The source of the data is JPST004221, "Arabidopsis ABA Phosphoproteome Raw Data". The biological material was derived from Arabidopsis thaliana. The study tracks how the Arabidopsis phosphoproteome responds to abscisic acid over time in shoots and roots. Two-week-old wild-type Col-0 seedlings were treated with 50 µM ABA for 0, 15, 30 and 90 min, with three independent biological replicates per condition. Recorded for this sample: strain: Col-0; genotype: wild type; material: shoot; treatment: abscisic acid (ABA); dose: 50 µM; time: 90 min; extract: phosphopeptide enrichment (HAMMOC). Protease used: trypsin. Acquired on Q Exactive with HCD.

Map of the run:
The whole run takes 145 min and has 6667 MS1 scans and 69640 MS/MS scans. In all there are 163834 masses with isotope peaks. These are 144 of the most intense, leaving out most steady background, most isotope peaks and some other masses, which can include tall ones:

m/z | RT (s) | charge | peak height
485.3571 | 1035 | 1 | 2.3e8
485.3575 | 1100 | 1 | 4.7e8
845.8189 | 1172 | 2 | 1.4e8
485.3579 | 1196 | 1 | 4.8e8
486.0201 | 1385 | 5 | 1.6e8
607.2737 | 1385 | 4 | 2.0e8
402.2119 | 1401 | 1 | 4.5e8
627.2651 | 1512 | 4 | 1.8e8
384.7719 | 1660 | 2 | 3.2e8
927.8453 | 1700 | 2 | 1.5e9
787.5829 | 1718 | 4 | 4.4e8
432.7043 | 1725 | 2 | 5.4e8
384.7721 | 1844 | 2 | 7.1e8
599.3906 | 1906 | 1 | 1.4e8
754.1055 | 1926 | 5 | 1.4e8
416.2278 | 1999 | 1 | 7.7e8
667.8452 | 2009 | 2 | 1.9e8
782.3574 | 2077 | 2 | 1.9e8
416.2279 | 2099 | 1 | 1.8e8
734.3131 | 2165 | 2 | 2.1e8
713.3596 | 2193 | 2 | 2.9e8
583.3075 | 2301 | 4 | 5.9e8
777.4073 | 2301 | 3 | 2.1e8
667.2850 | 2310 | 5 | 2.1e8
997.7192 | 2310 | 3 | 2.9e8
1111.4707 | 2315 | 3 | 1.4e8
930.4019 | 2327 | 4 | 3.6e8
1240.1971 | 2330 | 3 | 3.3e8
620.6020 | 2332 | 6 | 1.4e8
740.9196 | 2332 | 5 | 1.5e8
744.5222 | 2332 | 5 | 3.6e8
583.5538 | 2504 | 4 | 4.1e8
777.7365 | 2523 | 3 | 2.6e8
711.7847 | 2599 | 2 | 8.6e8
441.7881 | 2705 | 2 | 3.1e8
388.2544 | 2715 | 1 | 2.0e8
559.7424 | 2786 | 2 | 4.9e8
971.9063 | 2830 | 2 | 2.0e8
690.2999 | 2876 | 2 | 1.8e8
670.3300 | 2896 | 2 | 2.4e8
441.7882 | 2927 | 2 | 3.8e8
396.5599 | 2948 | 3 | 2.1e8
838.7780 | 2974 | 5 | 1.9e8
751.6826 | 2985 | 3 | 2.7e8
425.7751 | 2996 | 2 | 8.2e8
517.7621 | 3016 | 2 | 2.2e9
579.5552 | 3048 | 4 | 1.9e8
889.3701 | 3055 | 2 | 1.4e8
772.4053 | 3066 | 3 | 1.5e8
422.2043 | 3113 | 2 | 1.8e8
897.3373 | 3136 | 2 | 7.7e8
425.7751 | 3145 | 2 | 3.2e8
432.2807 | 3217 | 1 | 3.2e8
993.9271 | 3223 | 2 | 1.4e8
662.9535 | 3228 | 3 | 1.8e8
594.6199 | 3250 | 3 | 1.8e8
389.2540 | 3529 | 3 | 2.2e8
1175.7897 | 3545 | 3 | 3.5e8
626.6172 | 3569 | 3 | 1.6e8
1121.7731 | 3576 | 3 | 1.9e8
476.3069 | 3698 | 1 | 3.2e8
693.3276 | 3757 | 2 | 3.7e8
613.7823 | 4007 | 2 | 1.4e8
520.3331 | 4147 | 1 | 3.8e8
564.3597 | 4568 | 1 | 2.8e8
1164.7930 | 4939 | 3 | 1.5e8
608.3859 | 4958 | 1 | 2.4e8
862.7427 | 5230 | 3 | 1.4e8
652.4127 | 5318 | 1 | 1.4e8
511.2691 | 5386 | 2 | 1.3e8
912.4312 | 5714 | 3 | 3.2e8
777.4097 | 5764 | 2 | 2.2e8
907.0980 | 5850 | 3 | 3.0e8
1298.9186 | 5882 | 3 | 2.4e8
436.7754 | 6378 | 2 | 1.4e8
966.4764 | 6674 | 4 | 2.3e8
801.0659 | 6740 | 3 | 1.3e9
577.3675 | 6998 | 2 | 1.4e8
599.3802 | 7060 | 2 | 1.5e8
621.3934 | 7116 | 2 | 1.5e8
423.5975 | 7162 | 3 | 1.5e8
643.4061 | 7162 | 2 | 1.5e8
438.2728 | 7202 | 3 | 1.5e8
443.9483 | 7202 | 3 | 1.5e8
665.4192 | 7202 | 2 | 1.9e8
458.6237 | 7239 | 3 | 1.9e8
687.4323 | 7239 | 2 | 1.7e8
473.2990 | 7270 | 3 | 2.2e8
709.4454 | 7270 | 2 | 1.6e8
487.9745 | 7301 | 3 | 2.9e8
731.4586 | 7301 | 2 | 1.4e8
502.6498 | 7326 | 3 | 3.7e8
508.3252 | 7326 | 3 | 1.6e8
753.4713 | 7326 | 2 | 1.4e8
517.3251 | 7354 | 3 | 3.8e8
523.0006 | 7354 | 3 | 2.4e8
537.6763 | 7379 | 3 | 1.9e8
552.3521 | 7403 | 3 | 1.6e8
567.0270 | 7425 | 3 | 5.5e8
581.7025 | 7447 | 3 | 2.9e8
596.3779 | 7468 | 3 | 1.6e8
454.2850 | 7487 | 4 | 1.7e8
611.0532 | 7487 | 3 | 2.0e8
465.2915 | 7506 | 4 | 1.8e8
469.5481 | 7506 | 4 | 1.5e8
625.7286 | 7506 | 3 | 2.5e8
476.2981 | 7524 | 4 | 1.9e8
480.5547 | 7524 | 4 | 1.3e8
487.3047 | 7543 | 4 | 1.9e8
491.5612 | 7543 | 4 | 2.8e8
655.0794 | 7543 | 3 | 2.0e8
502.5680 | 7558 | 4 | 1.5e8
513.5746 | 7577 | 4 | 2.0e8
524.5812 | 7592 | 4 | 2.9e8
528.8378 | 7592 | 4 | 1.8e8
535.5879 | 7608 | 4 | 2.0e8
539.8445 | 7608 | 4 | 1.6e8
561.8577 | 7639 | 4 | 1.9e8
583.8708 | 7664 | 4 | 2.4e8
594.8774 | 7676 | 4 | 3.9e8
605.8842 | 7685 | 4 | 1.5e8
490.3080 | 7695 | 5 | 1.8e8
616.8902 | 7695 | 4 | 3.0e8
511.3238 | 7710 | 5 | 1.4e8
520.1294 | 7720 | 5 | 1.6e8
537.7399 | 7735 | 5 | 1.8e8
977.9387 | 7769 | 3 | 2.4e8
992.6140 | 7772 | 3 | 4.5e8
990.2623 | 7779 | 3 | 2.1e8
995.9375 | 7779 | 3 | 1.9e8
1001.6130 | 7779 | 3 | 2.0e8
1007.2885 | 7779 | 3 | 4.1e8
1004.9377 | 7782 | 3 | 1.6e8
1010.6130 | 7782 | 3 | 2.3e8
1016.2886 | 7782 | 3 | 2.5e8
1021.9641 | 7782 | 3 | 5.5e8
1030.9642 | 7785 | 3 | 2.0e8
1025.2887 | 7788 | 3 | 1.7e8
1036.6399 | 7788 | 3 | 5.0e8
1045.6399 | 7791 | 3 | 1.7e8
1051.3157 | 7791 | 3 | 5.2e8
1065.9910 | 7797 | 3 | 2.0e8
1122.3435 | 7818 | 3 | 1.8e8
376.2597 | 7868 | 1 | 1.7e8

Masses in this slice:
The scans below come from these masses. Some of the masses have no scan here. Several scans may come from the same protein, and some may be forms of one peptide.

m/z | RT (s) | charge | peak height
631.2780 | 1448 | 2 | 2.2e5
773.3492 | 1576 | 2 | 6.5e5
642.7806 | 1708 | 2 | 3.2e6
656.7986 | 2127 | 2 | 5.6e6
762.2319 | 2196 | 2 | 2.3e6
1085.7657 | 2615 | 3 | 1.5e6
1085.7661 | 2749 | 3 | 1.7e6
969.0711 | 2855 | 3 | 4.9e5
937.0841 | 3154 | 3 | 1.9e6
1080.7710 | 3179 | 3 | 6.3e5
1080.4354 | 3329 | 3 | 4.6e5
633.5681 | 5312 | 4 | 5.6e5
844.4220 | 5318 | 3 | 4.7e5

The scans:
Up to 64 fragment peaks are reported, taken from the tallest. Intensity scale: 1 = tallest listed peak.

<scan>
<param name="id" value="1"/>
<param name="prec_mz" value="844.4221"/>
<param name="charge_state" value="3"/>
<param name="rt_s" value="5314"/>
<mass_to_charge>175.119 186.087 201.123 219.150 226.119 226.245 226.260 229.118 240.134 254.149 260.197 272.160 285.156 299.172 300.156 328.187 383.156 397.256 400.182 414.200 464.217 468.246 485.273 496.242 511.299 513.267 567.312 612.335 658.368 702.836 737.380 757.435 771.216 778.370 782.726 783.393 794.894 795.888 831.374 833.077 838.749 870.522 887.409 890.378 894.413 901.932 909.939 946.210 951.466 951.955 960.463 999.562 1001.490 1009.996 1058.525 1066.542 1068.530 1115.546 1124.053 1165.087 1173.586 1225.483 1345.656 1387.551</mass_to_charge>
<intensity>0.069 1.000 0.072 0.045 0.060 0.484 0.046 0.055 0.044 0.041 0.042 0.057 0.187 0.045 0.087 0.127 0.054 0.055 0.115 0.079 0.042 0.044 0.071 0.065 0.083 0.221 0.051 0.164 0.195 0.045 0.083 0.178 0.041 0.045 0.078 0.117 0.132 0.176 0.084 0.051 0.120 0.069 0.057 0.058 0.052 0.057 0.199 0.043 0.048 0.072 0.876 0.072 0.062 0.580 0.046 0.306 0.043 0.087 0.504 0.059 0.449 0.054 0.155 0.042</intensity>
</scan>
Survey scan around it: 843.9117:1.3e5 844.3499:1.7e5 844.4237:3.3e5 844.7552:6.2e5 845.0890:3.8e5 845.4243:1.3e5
Annotation: 260.20 = y2+ +LK, 397.26 = y3+ +H, 511.30 = y4+ +N, 658.37 = y5+ +F, 757.44 = y6+ +V, 870.52 = y7+ +L, 999.56 = y8+ +E, 1345.66 = y11+ +GC(+57.02)E, 737.38 = y12++ +K, 794.89 = y13++ +D, 909.94 = y15++ +ET, 960.46 = y16++ +T, 1010.00 = y17++ +V, 1066.54 = y18++ +L, 1124.05 = y19++ +D, 1173.59 = y20++ +V, 782.73 = y20+++, 186.09 = b2+ +GQ, 285.16 = b3+ +V, 400.18 = b4+ +D, 513.27 = b5+ +L, 612.34 = b6+ +V, 831.37 = b15++, 951.47 = y16-H2O++, 951.96 = y16-NH3++, 1001.49 = y17-NH3++, 1115.55 = y19-NH3++, 383.16 = b4-NH3+, 496.24 = b5-NH3+, 485.27 = a5+, 838.75 = p-NH3+++, 201.12 = int. VT, 229.12 = int. DL, 328.19 = int. VDL
Peptide call: GQVDLVTETDKGC(+57.02)EELVFNHLK - high

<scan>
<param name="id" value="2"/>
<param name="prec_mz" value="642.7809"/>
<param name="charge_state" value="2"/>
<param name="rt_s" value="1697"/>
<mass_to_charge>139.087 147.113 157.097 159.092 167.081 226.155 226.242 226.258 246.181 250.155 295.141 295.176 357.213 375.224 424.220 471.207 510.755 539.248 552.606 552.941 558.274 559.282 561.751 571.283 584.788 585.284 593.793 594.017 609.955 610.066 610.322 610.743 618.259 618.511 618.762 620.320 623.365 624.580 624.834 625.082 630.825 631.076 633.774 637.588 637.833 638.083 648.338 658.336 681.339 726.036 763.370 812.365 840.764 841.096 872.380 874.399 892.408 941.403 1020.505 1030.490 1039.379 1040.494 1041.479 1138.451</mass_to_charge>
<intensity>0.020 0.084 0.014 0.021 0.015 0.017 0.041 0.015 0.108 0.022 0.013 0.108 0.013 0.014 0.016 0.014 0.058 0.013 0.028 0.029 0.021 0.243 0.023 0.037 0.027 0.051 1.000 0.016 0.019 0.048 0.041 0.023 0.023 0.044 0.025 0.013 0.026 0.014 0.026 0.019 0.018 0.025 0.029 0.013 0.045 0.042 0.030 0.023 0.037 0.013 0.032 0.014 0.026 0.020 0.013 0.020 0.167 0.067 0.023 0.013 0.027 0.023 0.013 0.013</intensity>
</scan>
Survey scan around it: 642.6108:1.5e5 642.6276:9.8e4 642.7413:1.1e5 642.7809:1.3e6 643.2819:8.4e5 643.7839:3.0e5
Annotation: 147.11 = y1+ +K, 246.18 = y2+ +V, 375.22 = y3+ +E, 648.34 = y5+ +C(+57.02)L, 763.37 = y6+ +D, 892.41 = y7+ +E, 1020.51 = y8+ +K, 510.76 = y8++, 559.28 = y9++ +P, 1039.38 = b8+, 1138.45 = b9+ +V, 357.21 = y3-H2O+, 874.40 = y7-H2O+, 167.08 = b2-H3PO4+, 295.18 = b3-H3PO4+, 424.22 = b4-H3PO4+, 539.25 = b5-H3PO4+, 812.37 = b7-H3PO4+, 941.40 = b8-H3PO4+, 471.21 = b8-H3PO4++, 593.79 = p-H3PO4++, 633.77 = p-H2O++, 226.16 = int. PK
Peptide call: S(+79.97)PKEDC(+57.02)LEVK - high

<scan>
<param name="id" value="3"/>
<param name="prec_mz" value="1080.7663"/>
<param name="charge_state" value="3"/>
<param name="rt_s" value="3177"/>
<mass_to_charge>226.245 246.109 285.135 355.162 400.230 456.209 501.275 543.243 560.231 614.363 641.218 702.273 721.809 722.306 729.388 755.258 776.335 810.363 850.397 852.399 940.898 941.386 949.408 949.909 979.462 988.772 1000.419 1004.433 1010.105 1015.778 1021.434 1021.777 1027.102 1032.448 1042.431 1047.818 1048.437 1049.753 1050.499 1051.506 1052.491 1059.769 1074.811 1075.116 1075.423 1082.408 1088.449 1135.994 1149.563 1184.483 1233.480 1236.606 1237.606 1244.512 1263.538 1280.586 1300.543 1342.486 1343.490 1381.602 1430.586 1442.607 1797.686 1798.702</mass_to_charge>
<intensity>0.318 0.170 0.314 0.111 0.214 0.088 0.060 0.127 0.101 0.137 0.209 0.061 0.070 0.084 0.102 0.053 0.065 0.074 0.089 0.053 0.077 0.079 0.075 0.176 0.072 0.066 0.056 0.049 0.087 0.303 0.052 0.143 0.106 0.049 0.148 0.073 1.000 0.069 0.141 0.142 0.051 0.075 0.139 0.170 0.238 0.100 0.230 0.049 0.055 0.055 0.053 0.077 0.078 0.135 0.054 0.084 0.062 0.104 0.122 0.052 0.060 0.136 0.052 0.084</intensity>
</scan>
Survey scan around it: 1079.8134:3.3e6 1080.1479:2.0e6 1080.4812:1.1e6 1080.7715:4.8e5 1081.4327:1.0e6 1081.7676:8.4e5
Annotation: 641.22 = y6+, 755.26 = y7+ +N, 1342.49 = y12+, 1797.69 = y17+, 1088.45 = b11+, 1442.61 = b14+ +PEQ, 721.81 = b14++, 949.41 = b19++, 246.11 = y3-H3PO4+, 543.24 = y6-H3PO4+, 1244.51 = y12-H3PO4+, 941.39 = b10-H2O+, 940.90 = b19-NH3++, 722.31 = b14++ M+1, 949.91 = b19++ M+1, 1343.49 = y12+ M+1, 1798.70 = y17+ M+1
Peptide call: GGEQADEGKSEPEQPASAEPMETENPAEGS(+79.97)T isolated at M+1 - very low; else GGEQADEGKSEPEQPASAEPMETENPAEGST(+79.97) isolated at M+1 - very low
The doubt is over which residue is modified.

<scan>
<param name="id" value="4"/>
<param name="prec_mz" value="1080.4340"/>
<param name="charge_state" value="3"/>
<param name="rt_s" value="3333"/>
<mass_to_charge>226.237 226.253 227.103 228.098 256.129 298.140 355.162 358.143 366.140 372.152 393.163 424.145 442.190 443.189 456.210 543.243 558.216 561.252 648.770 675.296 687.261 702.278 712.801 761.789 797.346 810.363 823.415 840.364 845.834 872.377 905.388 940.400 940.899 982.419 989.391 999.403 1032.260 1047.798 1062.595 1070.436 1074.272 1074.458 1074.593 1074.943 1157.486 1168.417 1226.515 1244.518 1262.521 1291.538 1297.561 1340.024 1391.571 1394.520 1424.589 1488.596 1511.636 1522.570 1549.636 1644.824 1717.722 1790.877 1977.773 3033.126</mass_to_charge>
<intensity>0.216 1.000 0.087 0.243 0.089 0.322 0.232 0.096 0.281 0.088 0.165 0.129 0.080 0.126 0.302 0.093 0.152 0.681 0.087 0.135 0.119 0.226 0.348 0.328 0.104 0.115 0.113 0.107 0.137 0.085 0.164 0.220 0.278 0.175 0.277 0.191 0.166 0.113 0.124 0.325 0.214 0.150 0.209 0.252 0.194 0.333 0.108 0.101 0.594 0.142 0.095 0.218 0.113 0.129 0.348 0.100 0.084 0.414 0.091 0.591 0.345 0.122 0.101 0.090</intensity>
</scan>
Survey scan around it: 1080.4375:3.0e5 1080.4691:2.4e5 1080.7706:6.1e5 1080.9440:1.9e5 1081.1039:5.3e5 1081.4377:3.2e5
Annotation: 393.16 = y4+, 561.25 = y6+ +PA, 675.30 = y7+ +N, 905.39 = y9+ +TE, 1262.52 = y12+ +PME, 1391.57 = y13+ +E, 1549.64 = y15+ +SA, 1717.72 = y17+ +PA, 999.40 = y28+++, 372.15 = b4+, 443.19 = b5+ +A, 558.22 = b6+ +D, 687.26 = b7+ +E, 872.38 = b9+ +GK, 1168.42 = b11+ +S(+79.97)E, 1394.52 = b13+ +PE, 1522.57 = b14+ +Q, 761.79 = b14++, 845.83 = b16++ +PA, 1977.77 = b19+ +SAE, 989.39 = b19++, 1340.02 = b25++, 1488.60 = b28++ +PAE, 543.24 = y6-H2O+, 1244.52 = y12-H2O+, 1070.44 = b11-H3PO4+, 648.77 = b13-H3PO4++, 1424.59 = b14-H3PO4+, 712.80 = b14-H3PO4++, 840.36 = b17-H3PO4++, 940.40 = b19-H3PO4++, 1511.64 = b30-H3PO4++, 227.10 = int. EP, 256.13 = int. PAS, 298.14 = int. AEP, 355.16 = int. PEQ, 358.14 = int. EPM, 442.19 = int. TENP, 456.21 = int. PASAE, 702.28 = int. PMETEN, 940.90 = b19-H3PO4++ M+1
Peptide call: GGEQADEGKS(+79.97)EPEQPASAEPMETENPAEGST - high

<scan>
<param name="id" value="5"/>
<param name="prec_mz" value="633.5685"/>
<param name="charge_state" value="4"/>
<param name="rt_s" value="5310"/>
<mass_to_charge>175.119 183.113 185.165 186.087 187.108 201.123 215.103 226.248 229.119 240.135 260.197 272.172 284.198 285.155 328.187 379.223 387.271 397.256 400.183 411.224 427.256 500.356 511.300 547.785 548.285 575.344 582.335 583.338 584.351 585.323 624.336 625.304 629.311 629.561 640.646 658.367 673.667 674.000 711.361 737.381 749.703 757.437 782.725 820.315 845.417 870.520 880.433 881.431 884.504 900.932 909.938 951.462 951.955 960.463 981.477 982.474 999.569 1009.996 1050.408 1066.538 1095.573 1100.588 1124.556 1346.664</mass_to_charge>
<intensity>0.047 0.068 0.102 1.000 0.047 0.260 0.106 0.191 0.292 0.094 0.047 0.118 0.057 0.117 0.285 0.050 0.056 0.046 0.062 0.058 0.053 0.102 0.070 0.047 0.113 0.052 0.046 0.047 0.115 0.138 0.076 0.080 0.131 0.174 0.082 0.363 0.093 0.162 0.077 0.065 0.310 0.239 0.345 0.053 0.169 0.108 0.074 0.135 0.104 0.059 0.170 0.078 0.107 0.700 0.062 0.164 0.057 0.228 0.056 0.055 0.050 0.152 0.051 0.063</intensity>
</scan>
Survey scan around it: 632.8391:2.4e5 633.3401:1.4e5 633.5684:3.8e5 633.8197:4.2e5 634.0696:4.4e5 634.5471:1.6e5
Same neutral mass as scan 1, in a different charge state and at about the same time. Shared peaks include that scan's y7+, y8+, y12++, y15++, y16++, y17++, y18++ and y20+++.
Annotation: 260.20 = y2+ +LK, 397.26 = y3+ +H, 511.30 = y4+ +N, 658.37 = y5+ +F, 757.44 = y6+ +V, 379.22 = y6++, 870.52 = y7+ +L, 999.57 = y8+ +E, 737.38 = y12++, 845.42 = y14++ +TD, 909.94 = y15++ +E, 960.46 = y16++ +T, 640.65 = y16+++, 1010.00 = y17++ +V, 673.67 = y17+++, 1066.54 = y18++ +L, 711.36 = y18+++, 749.70 = y19+++ +D, 782.73 = y20+++ +V, 186.09 = b2+ +GQ, 285.16 = b3+ +V, 400.18 = b4+ +D, 900.93 = y15-H2O++, 951.46 = y16-H2O++, 951.96 = y16-NH3++, 629.31 = p-NH3++++, 183.11 = int. VT-H2O, 187.11 = int. VD-CO, 201.12 = int. VT, 215.10 = int. VD, 229.12 = int. DL, 328.19 = int. VDL, 427.26 = int. VDLV, 629.56 = p-NH3++++ M+1, 674.00 = y17+++ M+1
Peptide call: GQVDLVTETDKGC(+57.02)EELVFNHLK - high

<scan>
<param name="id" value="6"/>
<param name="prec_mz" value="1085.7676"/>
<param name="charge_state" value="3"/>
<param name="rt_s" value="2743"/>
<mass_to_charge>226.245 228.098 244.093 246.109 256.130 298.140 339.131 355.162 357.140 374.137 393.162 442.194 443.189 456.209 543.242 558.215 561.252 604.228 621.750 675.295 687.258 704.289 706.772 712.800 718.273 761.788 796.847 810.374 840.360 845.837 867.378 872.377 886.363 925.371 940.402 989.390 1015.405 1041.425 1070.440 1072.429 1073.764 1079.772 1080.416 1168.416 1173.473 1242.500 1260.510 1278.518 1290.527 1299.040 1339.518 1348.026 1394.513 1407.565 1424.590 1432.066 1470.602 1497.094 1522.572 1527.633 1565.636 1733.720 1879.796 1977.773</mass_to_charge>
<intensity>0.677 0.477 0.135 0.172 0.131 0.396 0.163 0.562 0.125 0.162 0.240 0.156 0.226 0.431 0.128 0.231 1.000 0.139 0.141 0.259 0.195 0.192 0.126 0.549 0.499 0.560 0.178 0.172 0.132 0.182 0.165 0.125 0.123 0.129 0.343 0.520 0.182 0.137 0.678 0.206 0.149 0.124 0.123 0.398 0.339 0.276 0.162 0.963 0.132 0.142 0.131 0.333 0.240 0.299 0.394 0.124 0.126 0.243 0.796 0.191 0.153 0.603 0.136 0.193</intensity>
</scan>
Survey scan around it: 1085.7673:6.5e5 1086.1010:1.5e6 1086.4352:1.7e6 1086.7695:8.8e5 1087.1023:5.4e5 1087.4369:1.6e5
Compared with scan 4, this peptide measures about 16.00 Da heavier. The peaks in common include that scan's b14+, b14++, b16++, b19+, b19++, y4+, y6+ and y7+. Moved by the same mass, divided by the ion's charge: scan 4's b25++ to 1348.03, y12+ to 1278.52, y13+ to 1407.57, y15+ to 1565.64, y17+ to 1733.72.
Annotation: 393.16 = y4+, 561.25 = y6+ +PA, 675.30 = y7+ +N, 1278.52 = y12+, 1407.57 = y13+ +E, 1565.64 = y15+ +SA, 1733.72 = y17+ +PA, 244.09 = b3+ +GGE, 443.19 = b5+ +QA, 558.22 = b6+ +D, 687.26 = b7+ +E, 872.38 = b9+ +GK, 1168.42 = b11+ +S(+79.97)E, 1394.51 = b13+ +PE, 1522.57 = b14+ +Q, 761.79 = b14++, 845.84 = b16++ +PA, 1977.77 = b19+ +SAE, 989.39 = b19++, 1348.03 = b25++, 1432.07 = b27++ +PA, 246.11 = y3-H2O+, 543.24 = y6-H2O+, 1260.51 = y12-H2O+, 1070.44 = b11-H3PO4+, 1424.59 = b14-H3PO4+, 712.80 = b14-H3PO4++, 796.85 = b16-H3PO4++, 840.36 = b17-H3PO4++, 1879.80 = b19-H3PO4+, 940.40 = b19-H3PO4++, 1299.04 = b25-H3PO4++, 1339.52 = b25-NH3++, 1079.77 = p-H2O+++, 256.13 = int. PAS, 298.14 = int. AEP, 355.16 = int. PEQ, 374.14 = int. EPM(+15.99), 442.19 = int. TENP, 456.21 = int. PASAE, 604.23 = int. PM(+15.99)ETE, 718.27 = int. PM(+15.99)ETEN
Peptide call: GGEQADEGKS(+79.97)EPEQPASAEPM(+15.99)ETENPAEGST - high

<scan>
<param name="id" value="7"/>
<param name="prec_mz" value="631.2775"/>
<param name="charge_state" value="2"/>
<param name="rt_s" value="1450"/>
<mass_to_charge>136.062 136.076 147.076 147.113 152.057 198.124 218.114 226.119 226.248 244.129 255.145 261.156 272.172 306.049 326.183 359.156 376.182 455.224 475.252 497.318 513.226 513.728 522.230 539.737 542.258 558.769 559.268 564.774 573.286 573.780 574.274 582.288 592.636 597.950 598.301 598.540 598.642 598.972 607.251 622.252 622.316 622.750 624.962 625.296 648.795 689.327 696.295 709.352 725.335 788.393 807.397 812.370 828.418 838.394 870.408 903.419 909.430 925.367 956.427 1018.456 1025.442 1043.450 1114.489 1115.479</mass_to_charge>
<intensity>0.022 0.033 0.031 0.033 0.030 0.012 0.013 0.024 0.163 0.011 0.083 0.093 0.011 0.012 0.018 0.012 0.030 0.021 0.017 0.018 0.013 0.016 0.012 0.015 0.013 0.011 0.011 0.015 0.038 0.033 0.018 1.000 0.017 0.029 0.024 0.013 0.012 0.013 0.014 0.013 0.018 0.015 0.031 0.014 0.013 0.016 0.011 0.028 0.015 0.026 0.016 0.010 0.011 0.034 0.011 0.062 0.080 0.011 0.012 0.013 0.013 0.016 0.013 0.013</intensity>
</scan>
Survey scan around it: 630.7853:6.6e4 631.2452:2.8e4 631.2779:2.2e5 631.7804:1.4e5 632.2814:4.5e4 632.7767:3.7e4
Annotation: 147.11 = y1+ +K, 261.16 = y2+ +N, 376.18 = y3+ +D, 475.25 = y4+ +V, 622.32 = y5+ +F, 709.35 = y6+ +S, 838.39 = y7+ +E, 909.43 = y8+ +A, 455.22 = y8++, 244.13 = y2-NH3+, 359.16 = y3-NH3+, 255.15 = b3-H3PO4+, 326.18 = b4-H3PO4+, 542.26 = b6-H3PO4+, 689.33 = b7-H3PO4+, 788.39 = b8-H3PO4+, 903.42 = b9-H3PO4+, 582.29 = p-H3PO4++
Peptide call: GS(+79.97)KAESFVDNK - high

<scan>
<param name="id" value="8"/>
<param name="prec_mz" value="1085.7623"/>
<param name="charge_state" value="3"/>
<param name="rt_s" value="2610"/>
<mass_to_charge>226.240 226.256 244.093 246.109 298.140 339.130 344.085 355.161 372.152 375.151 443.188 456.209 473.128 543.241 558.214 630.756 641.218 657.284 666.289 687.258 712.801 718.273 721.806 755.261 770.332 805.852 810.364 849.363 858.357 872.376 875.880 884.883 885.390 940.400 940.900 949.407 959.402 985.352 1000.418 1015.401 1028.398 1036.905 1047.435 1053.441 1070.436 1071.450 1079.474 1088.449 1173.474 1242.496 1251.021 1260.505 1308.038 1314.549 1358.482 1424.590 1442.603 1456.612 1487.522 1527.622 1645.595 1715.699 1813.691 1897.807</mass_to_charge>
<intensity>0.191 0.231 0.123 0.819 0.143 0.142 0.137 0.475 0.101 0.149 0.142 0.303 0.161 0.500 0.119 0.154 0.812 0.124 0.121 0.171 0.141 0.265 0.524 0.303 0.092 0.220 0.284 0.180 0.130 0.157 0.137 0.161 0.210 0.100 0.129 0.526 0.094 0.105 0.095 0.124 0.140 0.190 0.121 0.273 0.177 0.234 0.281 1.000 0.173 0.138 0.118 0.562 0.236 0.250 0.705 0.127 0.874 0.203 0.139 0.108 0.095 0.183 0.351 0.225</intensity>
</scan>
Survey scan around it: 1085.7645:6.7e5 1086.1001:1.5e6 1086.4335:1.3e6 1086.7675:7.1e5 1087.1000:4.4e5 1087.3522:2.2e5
The same precursor as scan 6, but 2 min earlier. A modification may sit on another residue here, which would move the fragments between the two sites. Recurring here: that scan's b3+, b5+, b6+, b7+ and b9+.
Annotation: 344.09 = y3+ +GST(+79.97), 473.13 = y4+ +E, 641.22 = y6+ +PA, 755.26 = y7+ +N, 985.35 = y9+ +TE, 1358.48 = y12+ +PM(+15.99)E, 1487.52 = y13+ +E, 1645.60 = y15+ +SA, 1813.69 = y17+ +PA, 244.09 = b3+ +GGE, 372.15 = b4+ +Q, 443.19 = b5+ +A, 558.21 = b6+ +D, 687.26 = b7+ +E, 872.38 = b9+ +GK, 959.40 = b10+ +S, 1088.45 = b11+ +E, 1314.55 = b13+ +PE, 1442.60 = b14+ +Q, 721.81 = b14++, 770.33 = b15++ +P, 805.85 = b16++ +A, 849.36 = b17++ +S, 884.88 = b18++ +A, 1897.81 = b19+ +E, 949.41 = b19++, 1071.45 = b21++ +PM(+15.99), 1251.02 = b24++ +ETE, 1308.04 = b25++ +N, 1456.61 = b28++ +PAE, 246.11 = y3-H3PO4+, 375.15 = y4-H3PO4+, 543.24 = y6-H3PO4+, 657.28 = y7-H3PO4+, 1260.51 = y12-H3PO4+, 1715.70 = y17-H3PO4+, 1070.44 = b11-H2O+, 1424.59 = b14-H2O+, 712.80 = b14-H2O++, 875.88 = b18-H2O++, 940.40 = b19-H2O++, 940.90 = b19-NH3++, 1242.50 = b24-NH3++, 298.14 = int. AEP, 355.16 = int. PEQ, 456.21 = int. PASAE, 718.27 = int. PM(+15.99)ETEN, 885.39 = b18++ M+1
Peptide call: GGEQADEGKSEPEQPASAEPM(+15.99)ETENPAEGST(+79.97) - fairly high; else GGEQADEGKSEPEQPASAEPM(+15.99)ETENPAEGS(+79.97)T - very low
The doubt is over which residue is modified.

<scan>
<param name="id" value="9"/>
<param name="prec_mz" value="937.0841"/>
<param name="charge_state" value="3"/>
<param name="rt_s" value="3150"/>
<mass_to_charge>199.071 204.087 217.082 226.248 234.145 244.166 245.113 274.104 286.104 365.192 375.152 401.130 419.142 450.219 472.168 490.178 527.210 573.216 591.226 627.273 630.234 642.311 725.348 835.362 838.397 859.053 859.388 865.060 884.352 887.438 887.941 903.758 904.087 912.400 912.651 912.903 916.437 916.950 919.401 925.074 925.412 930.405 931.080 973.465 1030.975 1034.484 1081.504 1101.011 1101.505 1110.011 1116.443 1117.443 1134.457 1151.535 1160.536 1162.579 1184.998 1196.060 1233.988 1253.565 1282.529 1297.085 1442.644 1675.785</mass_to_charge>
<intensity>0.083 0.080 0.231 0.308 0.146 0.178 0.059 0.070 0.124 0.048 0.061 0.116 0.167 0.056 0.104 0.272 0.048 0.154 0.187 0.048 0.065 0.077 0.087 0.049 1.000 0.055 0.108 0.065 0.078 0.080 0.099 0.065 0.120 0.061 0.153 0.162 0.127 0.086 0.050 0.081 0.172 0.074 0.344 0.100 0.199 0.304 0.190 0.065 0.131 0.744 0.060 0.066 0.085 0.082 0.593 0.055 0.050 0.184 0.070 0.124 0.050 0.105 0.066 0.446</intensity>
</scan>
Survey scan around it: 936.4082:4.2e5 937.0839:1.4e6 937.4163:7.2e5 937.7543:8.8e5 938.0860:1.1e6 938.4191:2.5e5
Annotation: 234.15 = y2+ +SK, 450.22 = y4+ +TD, 1034.48 = y9+, 1162.58 = y10+ +K, 725.35 = y13++ +SAE, 1675.79 = y15+ +PE, 838.40 = y15++, 916.44 = y17++ +GV, 973.47 = y18++ +N, 1030.98 = y19++ +D, 1081.50 = y20++ +T, 1110.01 = y21++ +G, 1160.54 = y22++ +T, 1196.06 = y23++ +A, 1253.57 = y24++ +D, 1297.09 = y25++ +S, 865.06 = y25+++, 217.08 = b2+ +DT, 419.14 = b4+ +SD, 490.18 = b5+ +A, 591.23 = b6+ +T, 1134.46 = b12+, 1101.01 = y21-H2O++, 1101.51 = y21-NH3++, 1151.54 = y22-H2O++, 199.07 = b2-H2O+, 286.10 = b3-H2O+, 401.13 = b4-H2O+, 472.17 = b5-H2O+, 573.22 = b6-H2O+, 630.23 = b7-H2O+, 1116.44 = b12-H2O+, 931.08 = p-H2O+++, 274.10 = int. SDA, 375.15 = int. TSDA, 642.31 = int. PESAEK, 1117.44 = b12-H2O+ M+1
Peptide call: DTSDATGTDNGVPESAEKPVQMETDSK - high

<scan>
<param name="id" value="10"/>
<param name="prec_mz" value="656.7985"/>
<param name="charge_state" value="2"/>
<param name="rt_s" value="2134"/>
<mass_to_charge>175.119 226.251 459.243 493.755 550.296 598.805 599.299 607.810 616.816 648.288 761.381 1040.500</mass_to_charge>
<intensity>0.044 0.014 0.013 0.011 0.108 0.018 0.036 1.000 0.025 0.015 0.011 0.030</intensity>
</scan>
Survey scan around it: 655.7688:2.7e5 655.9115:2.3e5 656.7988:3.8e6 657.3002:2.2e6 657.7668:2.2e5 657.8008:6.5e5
Annotation: 175.12 = y1+ +R, 761.38 = y7+, 459.24 = y8++ +R, 493.76 = y9-H3PO4++, 550.30 = y10-H3PO4++, 1040.50 = b10-H3PO4+, 607.81 = p-H3PO4++, 648.29 = p-NH3++
Peptide call: DLS(+79.97)RGEATLDR - high

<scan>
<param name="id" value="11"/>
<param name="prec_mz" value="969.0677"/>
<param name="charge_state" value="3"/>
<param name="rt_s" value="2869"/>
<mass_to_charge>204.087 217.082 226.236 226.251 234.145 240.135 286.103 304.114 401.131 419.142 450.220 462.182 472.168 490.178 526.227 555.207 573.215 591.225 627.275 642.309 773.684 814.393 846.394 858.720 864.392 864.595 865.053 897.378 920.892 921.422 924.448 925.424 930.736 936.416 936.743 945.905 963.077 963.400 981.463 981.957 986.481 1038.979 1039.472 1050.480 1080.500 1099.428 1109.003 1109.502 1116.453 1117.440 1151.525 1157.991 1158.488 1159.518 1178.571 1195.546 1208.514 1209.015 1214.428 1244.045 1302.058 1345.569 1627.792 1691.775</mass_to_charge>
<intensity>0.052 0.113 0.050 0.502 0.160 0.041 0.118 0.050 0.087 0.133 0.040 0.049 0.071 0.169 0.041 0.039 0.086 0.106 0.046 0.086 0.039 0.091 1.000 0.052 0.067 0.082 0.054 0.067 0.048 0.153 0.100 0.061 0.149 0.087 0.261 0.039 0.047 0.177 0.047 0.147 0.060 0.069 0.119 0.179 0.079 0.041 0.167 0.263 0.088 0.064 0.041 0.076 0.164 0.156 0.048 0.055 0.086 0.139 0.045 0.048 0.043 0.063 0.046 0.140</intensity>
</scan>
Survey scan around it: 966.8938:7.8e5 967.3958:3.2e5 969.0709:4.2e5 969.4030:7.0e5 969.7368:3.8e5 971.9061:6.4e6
Relative to scan 9, the neutral mass is about 95.95 Da heavier. Recurring here: scan 9's b2+, b4+, b5+, b6+, y2+ and y4+. Shifted by that mass, divided by the ion's charge: scan 9's y21++ to 1157.99, y22++ to 1208.51, y23++ to 1244.05.
Annotation: 234.15 = y2+ +SK, 450.22 = y4+ +TD, 1050.48 = y9+, 1178.57 = y10+ +K, 1691.78 = y15+, 846.39 = y15++, 924.45 = y17++ +GV, 981.46 = y18++ +N, 1038.98 = y19++ +D, 1157.99 = y21++ +GT(+79.97), 1208.51 = y22++ +T, 1244.05 = y23++ +A, 217.08 = b2+ +DT, 304.11 = b3+ +S, 419.14 = b4+ +D, 490.18 = b5+ +A, 591.23 = b6+ +T, 1214.43 = b12+, 986.48 = y9-CH4SO+, 1627.79 = y15-CH4SO+, 814.39 = y15-CH4SO++, 1080.50 = y20-H3PO4++, 1109.00 = y21-H3PO4++, 1159.52 = y22-H3PO4++, 286.10 = b3-H2O+, 401.13 = b4-H2O+, 472.17 = b5-H2O+, 573.22 = b6-H2O+, 1116.45 = b12-H3PO4+, 462.18 = a5+, 936.42 = p-H3PO4+++, 963.08 = p-H2O+++, 963.40 = p-NH3+++, 642.31 = int. PESAEK, 936.74 = p-H3PO4+++ M+1, 1039.47 = y19++ M+1, 1109.50 = y21-H3PO4++ M+1, 1158.49 = y21++ M+1, 1209.02 = y22++ M+1
Peptide call: DTSDATGT(+79.97)DNGVPESAEKPVQM(+15.99)ETDSK - high

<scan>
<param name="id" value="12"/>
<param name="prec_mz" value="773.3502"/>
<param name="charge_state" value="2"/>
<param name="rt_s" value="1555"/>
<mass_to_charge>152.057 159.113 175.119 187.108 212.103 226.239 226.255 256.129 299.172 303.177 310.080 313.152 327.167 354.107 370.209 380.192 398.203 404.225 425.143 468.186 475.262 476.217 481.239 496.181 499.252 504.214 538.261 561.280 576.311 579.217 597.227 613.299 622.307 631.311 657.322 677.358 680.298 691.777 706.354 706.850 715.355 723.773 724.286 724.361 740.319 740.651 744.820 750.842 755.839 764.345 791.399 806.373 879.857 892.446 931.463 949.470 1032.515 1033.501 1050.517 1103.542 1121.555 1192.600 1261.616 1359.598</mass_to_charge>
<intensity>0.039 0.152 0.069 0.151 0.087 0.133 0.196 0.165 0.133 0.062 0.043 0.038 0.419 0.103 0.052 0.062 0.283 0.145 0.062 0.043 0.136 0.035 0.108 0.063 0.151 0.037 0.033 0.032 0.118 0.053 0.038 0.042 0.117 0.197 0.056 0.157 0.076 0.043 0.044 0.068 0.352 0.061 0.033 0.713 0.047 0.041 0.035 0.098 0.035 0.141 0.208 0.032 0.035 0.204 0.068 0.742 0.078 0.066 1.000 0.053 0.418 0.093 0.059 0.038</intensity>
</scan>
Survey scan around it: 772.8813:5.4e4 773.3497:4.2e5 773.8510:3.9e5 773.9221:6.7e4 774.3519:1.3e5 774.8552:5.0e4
Annotation: 175.12 = y1+ +R, 303.18 = y2+ +Q, 404.23 = y3+ +T, 475.26 = y4+ +A, 576.31 = y5+ +T, 677.36 = y6+ +T, 791.40 = y7+ +N, 892.45 = y8+ +T, 949.47 = y9+ +G, 1050.52 = y10+ +T, 1121.56 = y11+ +A, 561.28 = y11++, 1192.60 = y12+ +A, 1359.60 = y13+ +S(+79.97), 680.30 = y13++, 187.11 = b2+ +SV, 354.11 = b3+ +S(+79.97), 425.14 = b4+ +A, 496.18 = b5+ +A, 597.23 = b6+ +T, 931.46 = y9-H2O+, 1032.52 = y10-H2O+, 1103.54 = y11-H2O+, 1261.62 = y13-H3PO4+, 631.31 = y13-H3PO4++, 256.13 = b3-H3PO4+, 327.17 = b4-H3PO4+, 398.20 = b5-H3PO4+, 499.25 = b6-H3PO4+, 579.22 = b6-H2O+, 657.32 = b8-H3PO4+, 159.11 = a2+, 468.19 = a5+, 724.36 = p-H3PO4++, 764.35 = p-H2O++, 310.08 = int. S(+79.97)AA
Peptide call: SVS(+79.97)AATGTNTTATQR - high

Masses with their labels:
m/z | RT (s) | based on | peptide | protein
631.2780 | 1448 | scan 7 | GS(+79.97)KAESFVDNK | CCT4
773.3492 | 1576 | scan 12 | SVS(+79.97)AATGTNTTATQR | SUN1
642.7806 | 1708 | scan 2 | S(+79.97)PKEDC(+57.02)LEVK | ECAP
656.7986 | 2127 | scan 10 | DLS(+79.97)RGEATLDR | SUN1
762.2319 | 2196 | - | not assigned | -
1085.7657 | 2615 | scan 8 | GGEQADEGKSEPEQPASAEPM(+15.99)ETENPAEGST(+79.97) (site uncertain) | HSP70-14
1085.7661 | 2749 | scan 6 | GGEQADEGKS(+79.97)EPEQPASAEPM(+15.99)ETENPAEGST | HSP70-14
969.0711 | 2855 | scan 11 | DTSDATGT(+79.97)DNGVPESAEKPVQM(+15.99)ETDSK | HSP70-14 (or a close relative)
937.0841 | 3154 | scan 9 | DTSDATGTDNGVPESAEKPVQMETDSK | HSP70-14 (or a close relative)
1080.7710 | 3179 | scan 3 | GGEQADEGKSEPEQPASAEPMETENPAEGS(+79.97)T isolated at M+1 (only a guess) | HSP70-14, if the peptide is right
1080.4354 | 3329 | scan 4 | GGEQADEGKS(+79.97)EPEQPASAEPMETENPAEGST | HSP70-14
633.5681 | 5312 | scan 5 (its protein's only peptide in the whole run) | GQVDLVTETDKGC(+57.02)EELVFNHLK | VTC4 (rests on one peptide)
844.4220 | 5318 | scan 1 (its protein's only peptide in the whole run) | GQVDLVTETDKGC(+57.02)EELVFNHLK | VTC4 (rests on one peptide)

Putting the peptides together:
- Scans 4, 6, 8, 9 and 11: 2 peptides of Heat shock 70 kDa protein 14 (HSP70-14, Q9S7C0). These scans cover residues 545-571 and 801-831 of its 831 residues. 1 of the peptides could also come from a close relative. Scan 3 may belong here too.
- Scans 10 and 12: 2 peptides of SUN domain-containing protein 1 (SUN1, Q9FF75). These scans cover residues 52-62 and 75-89 of its 471 residues.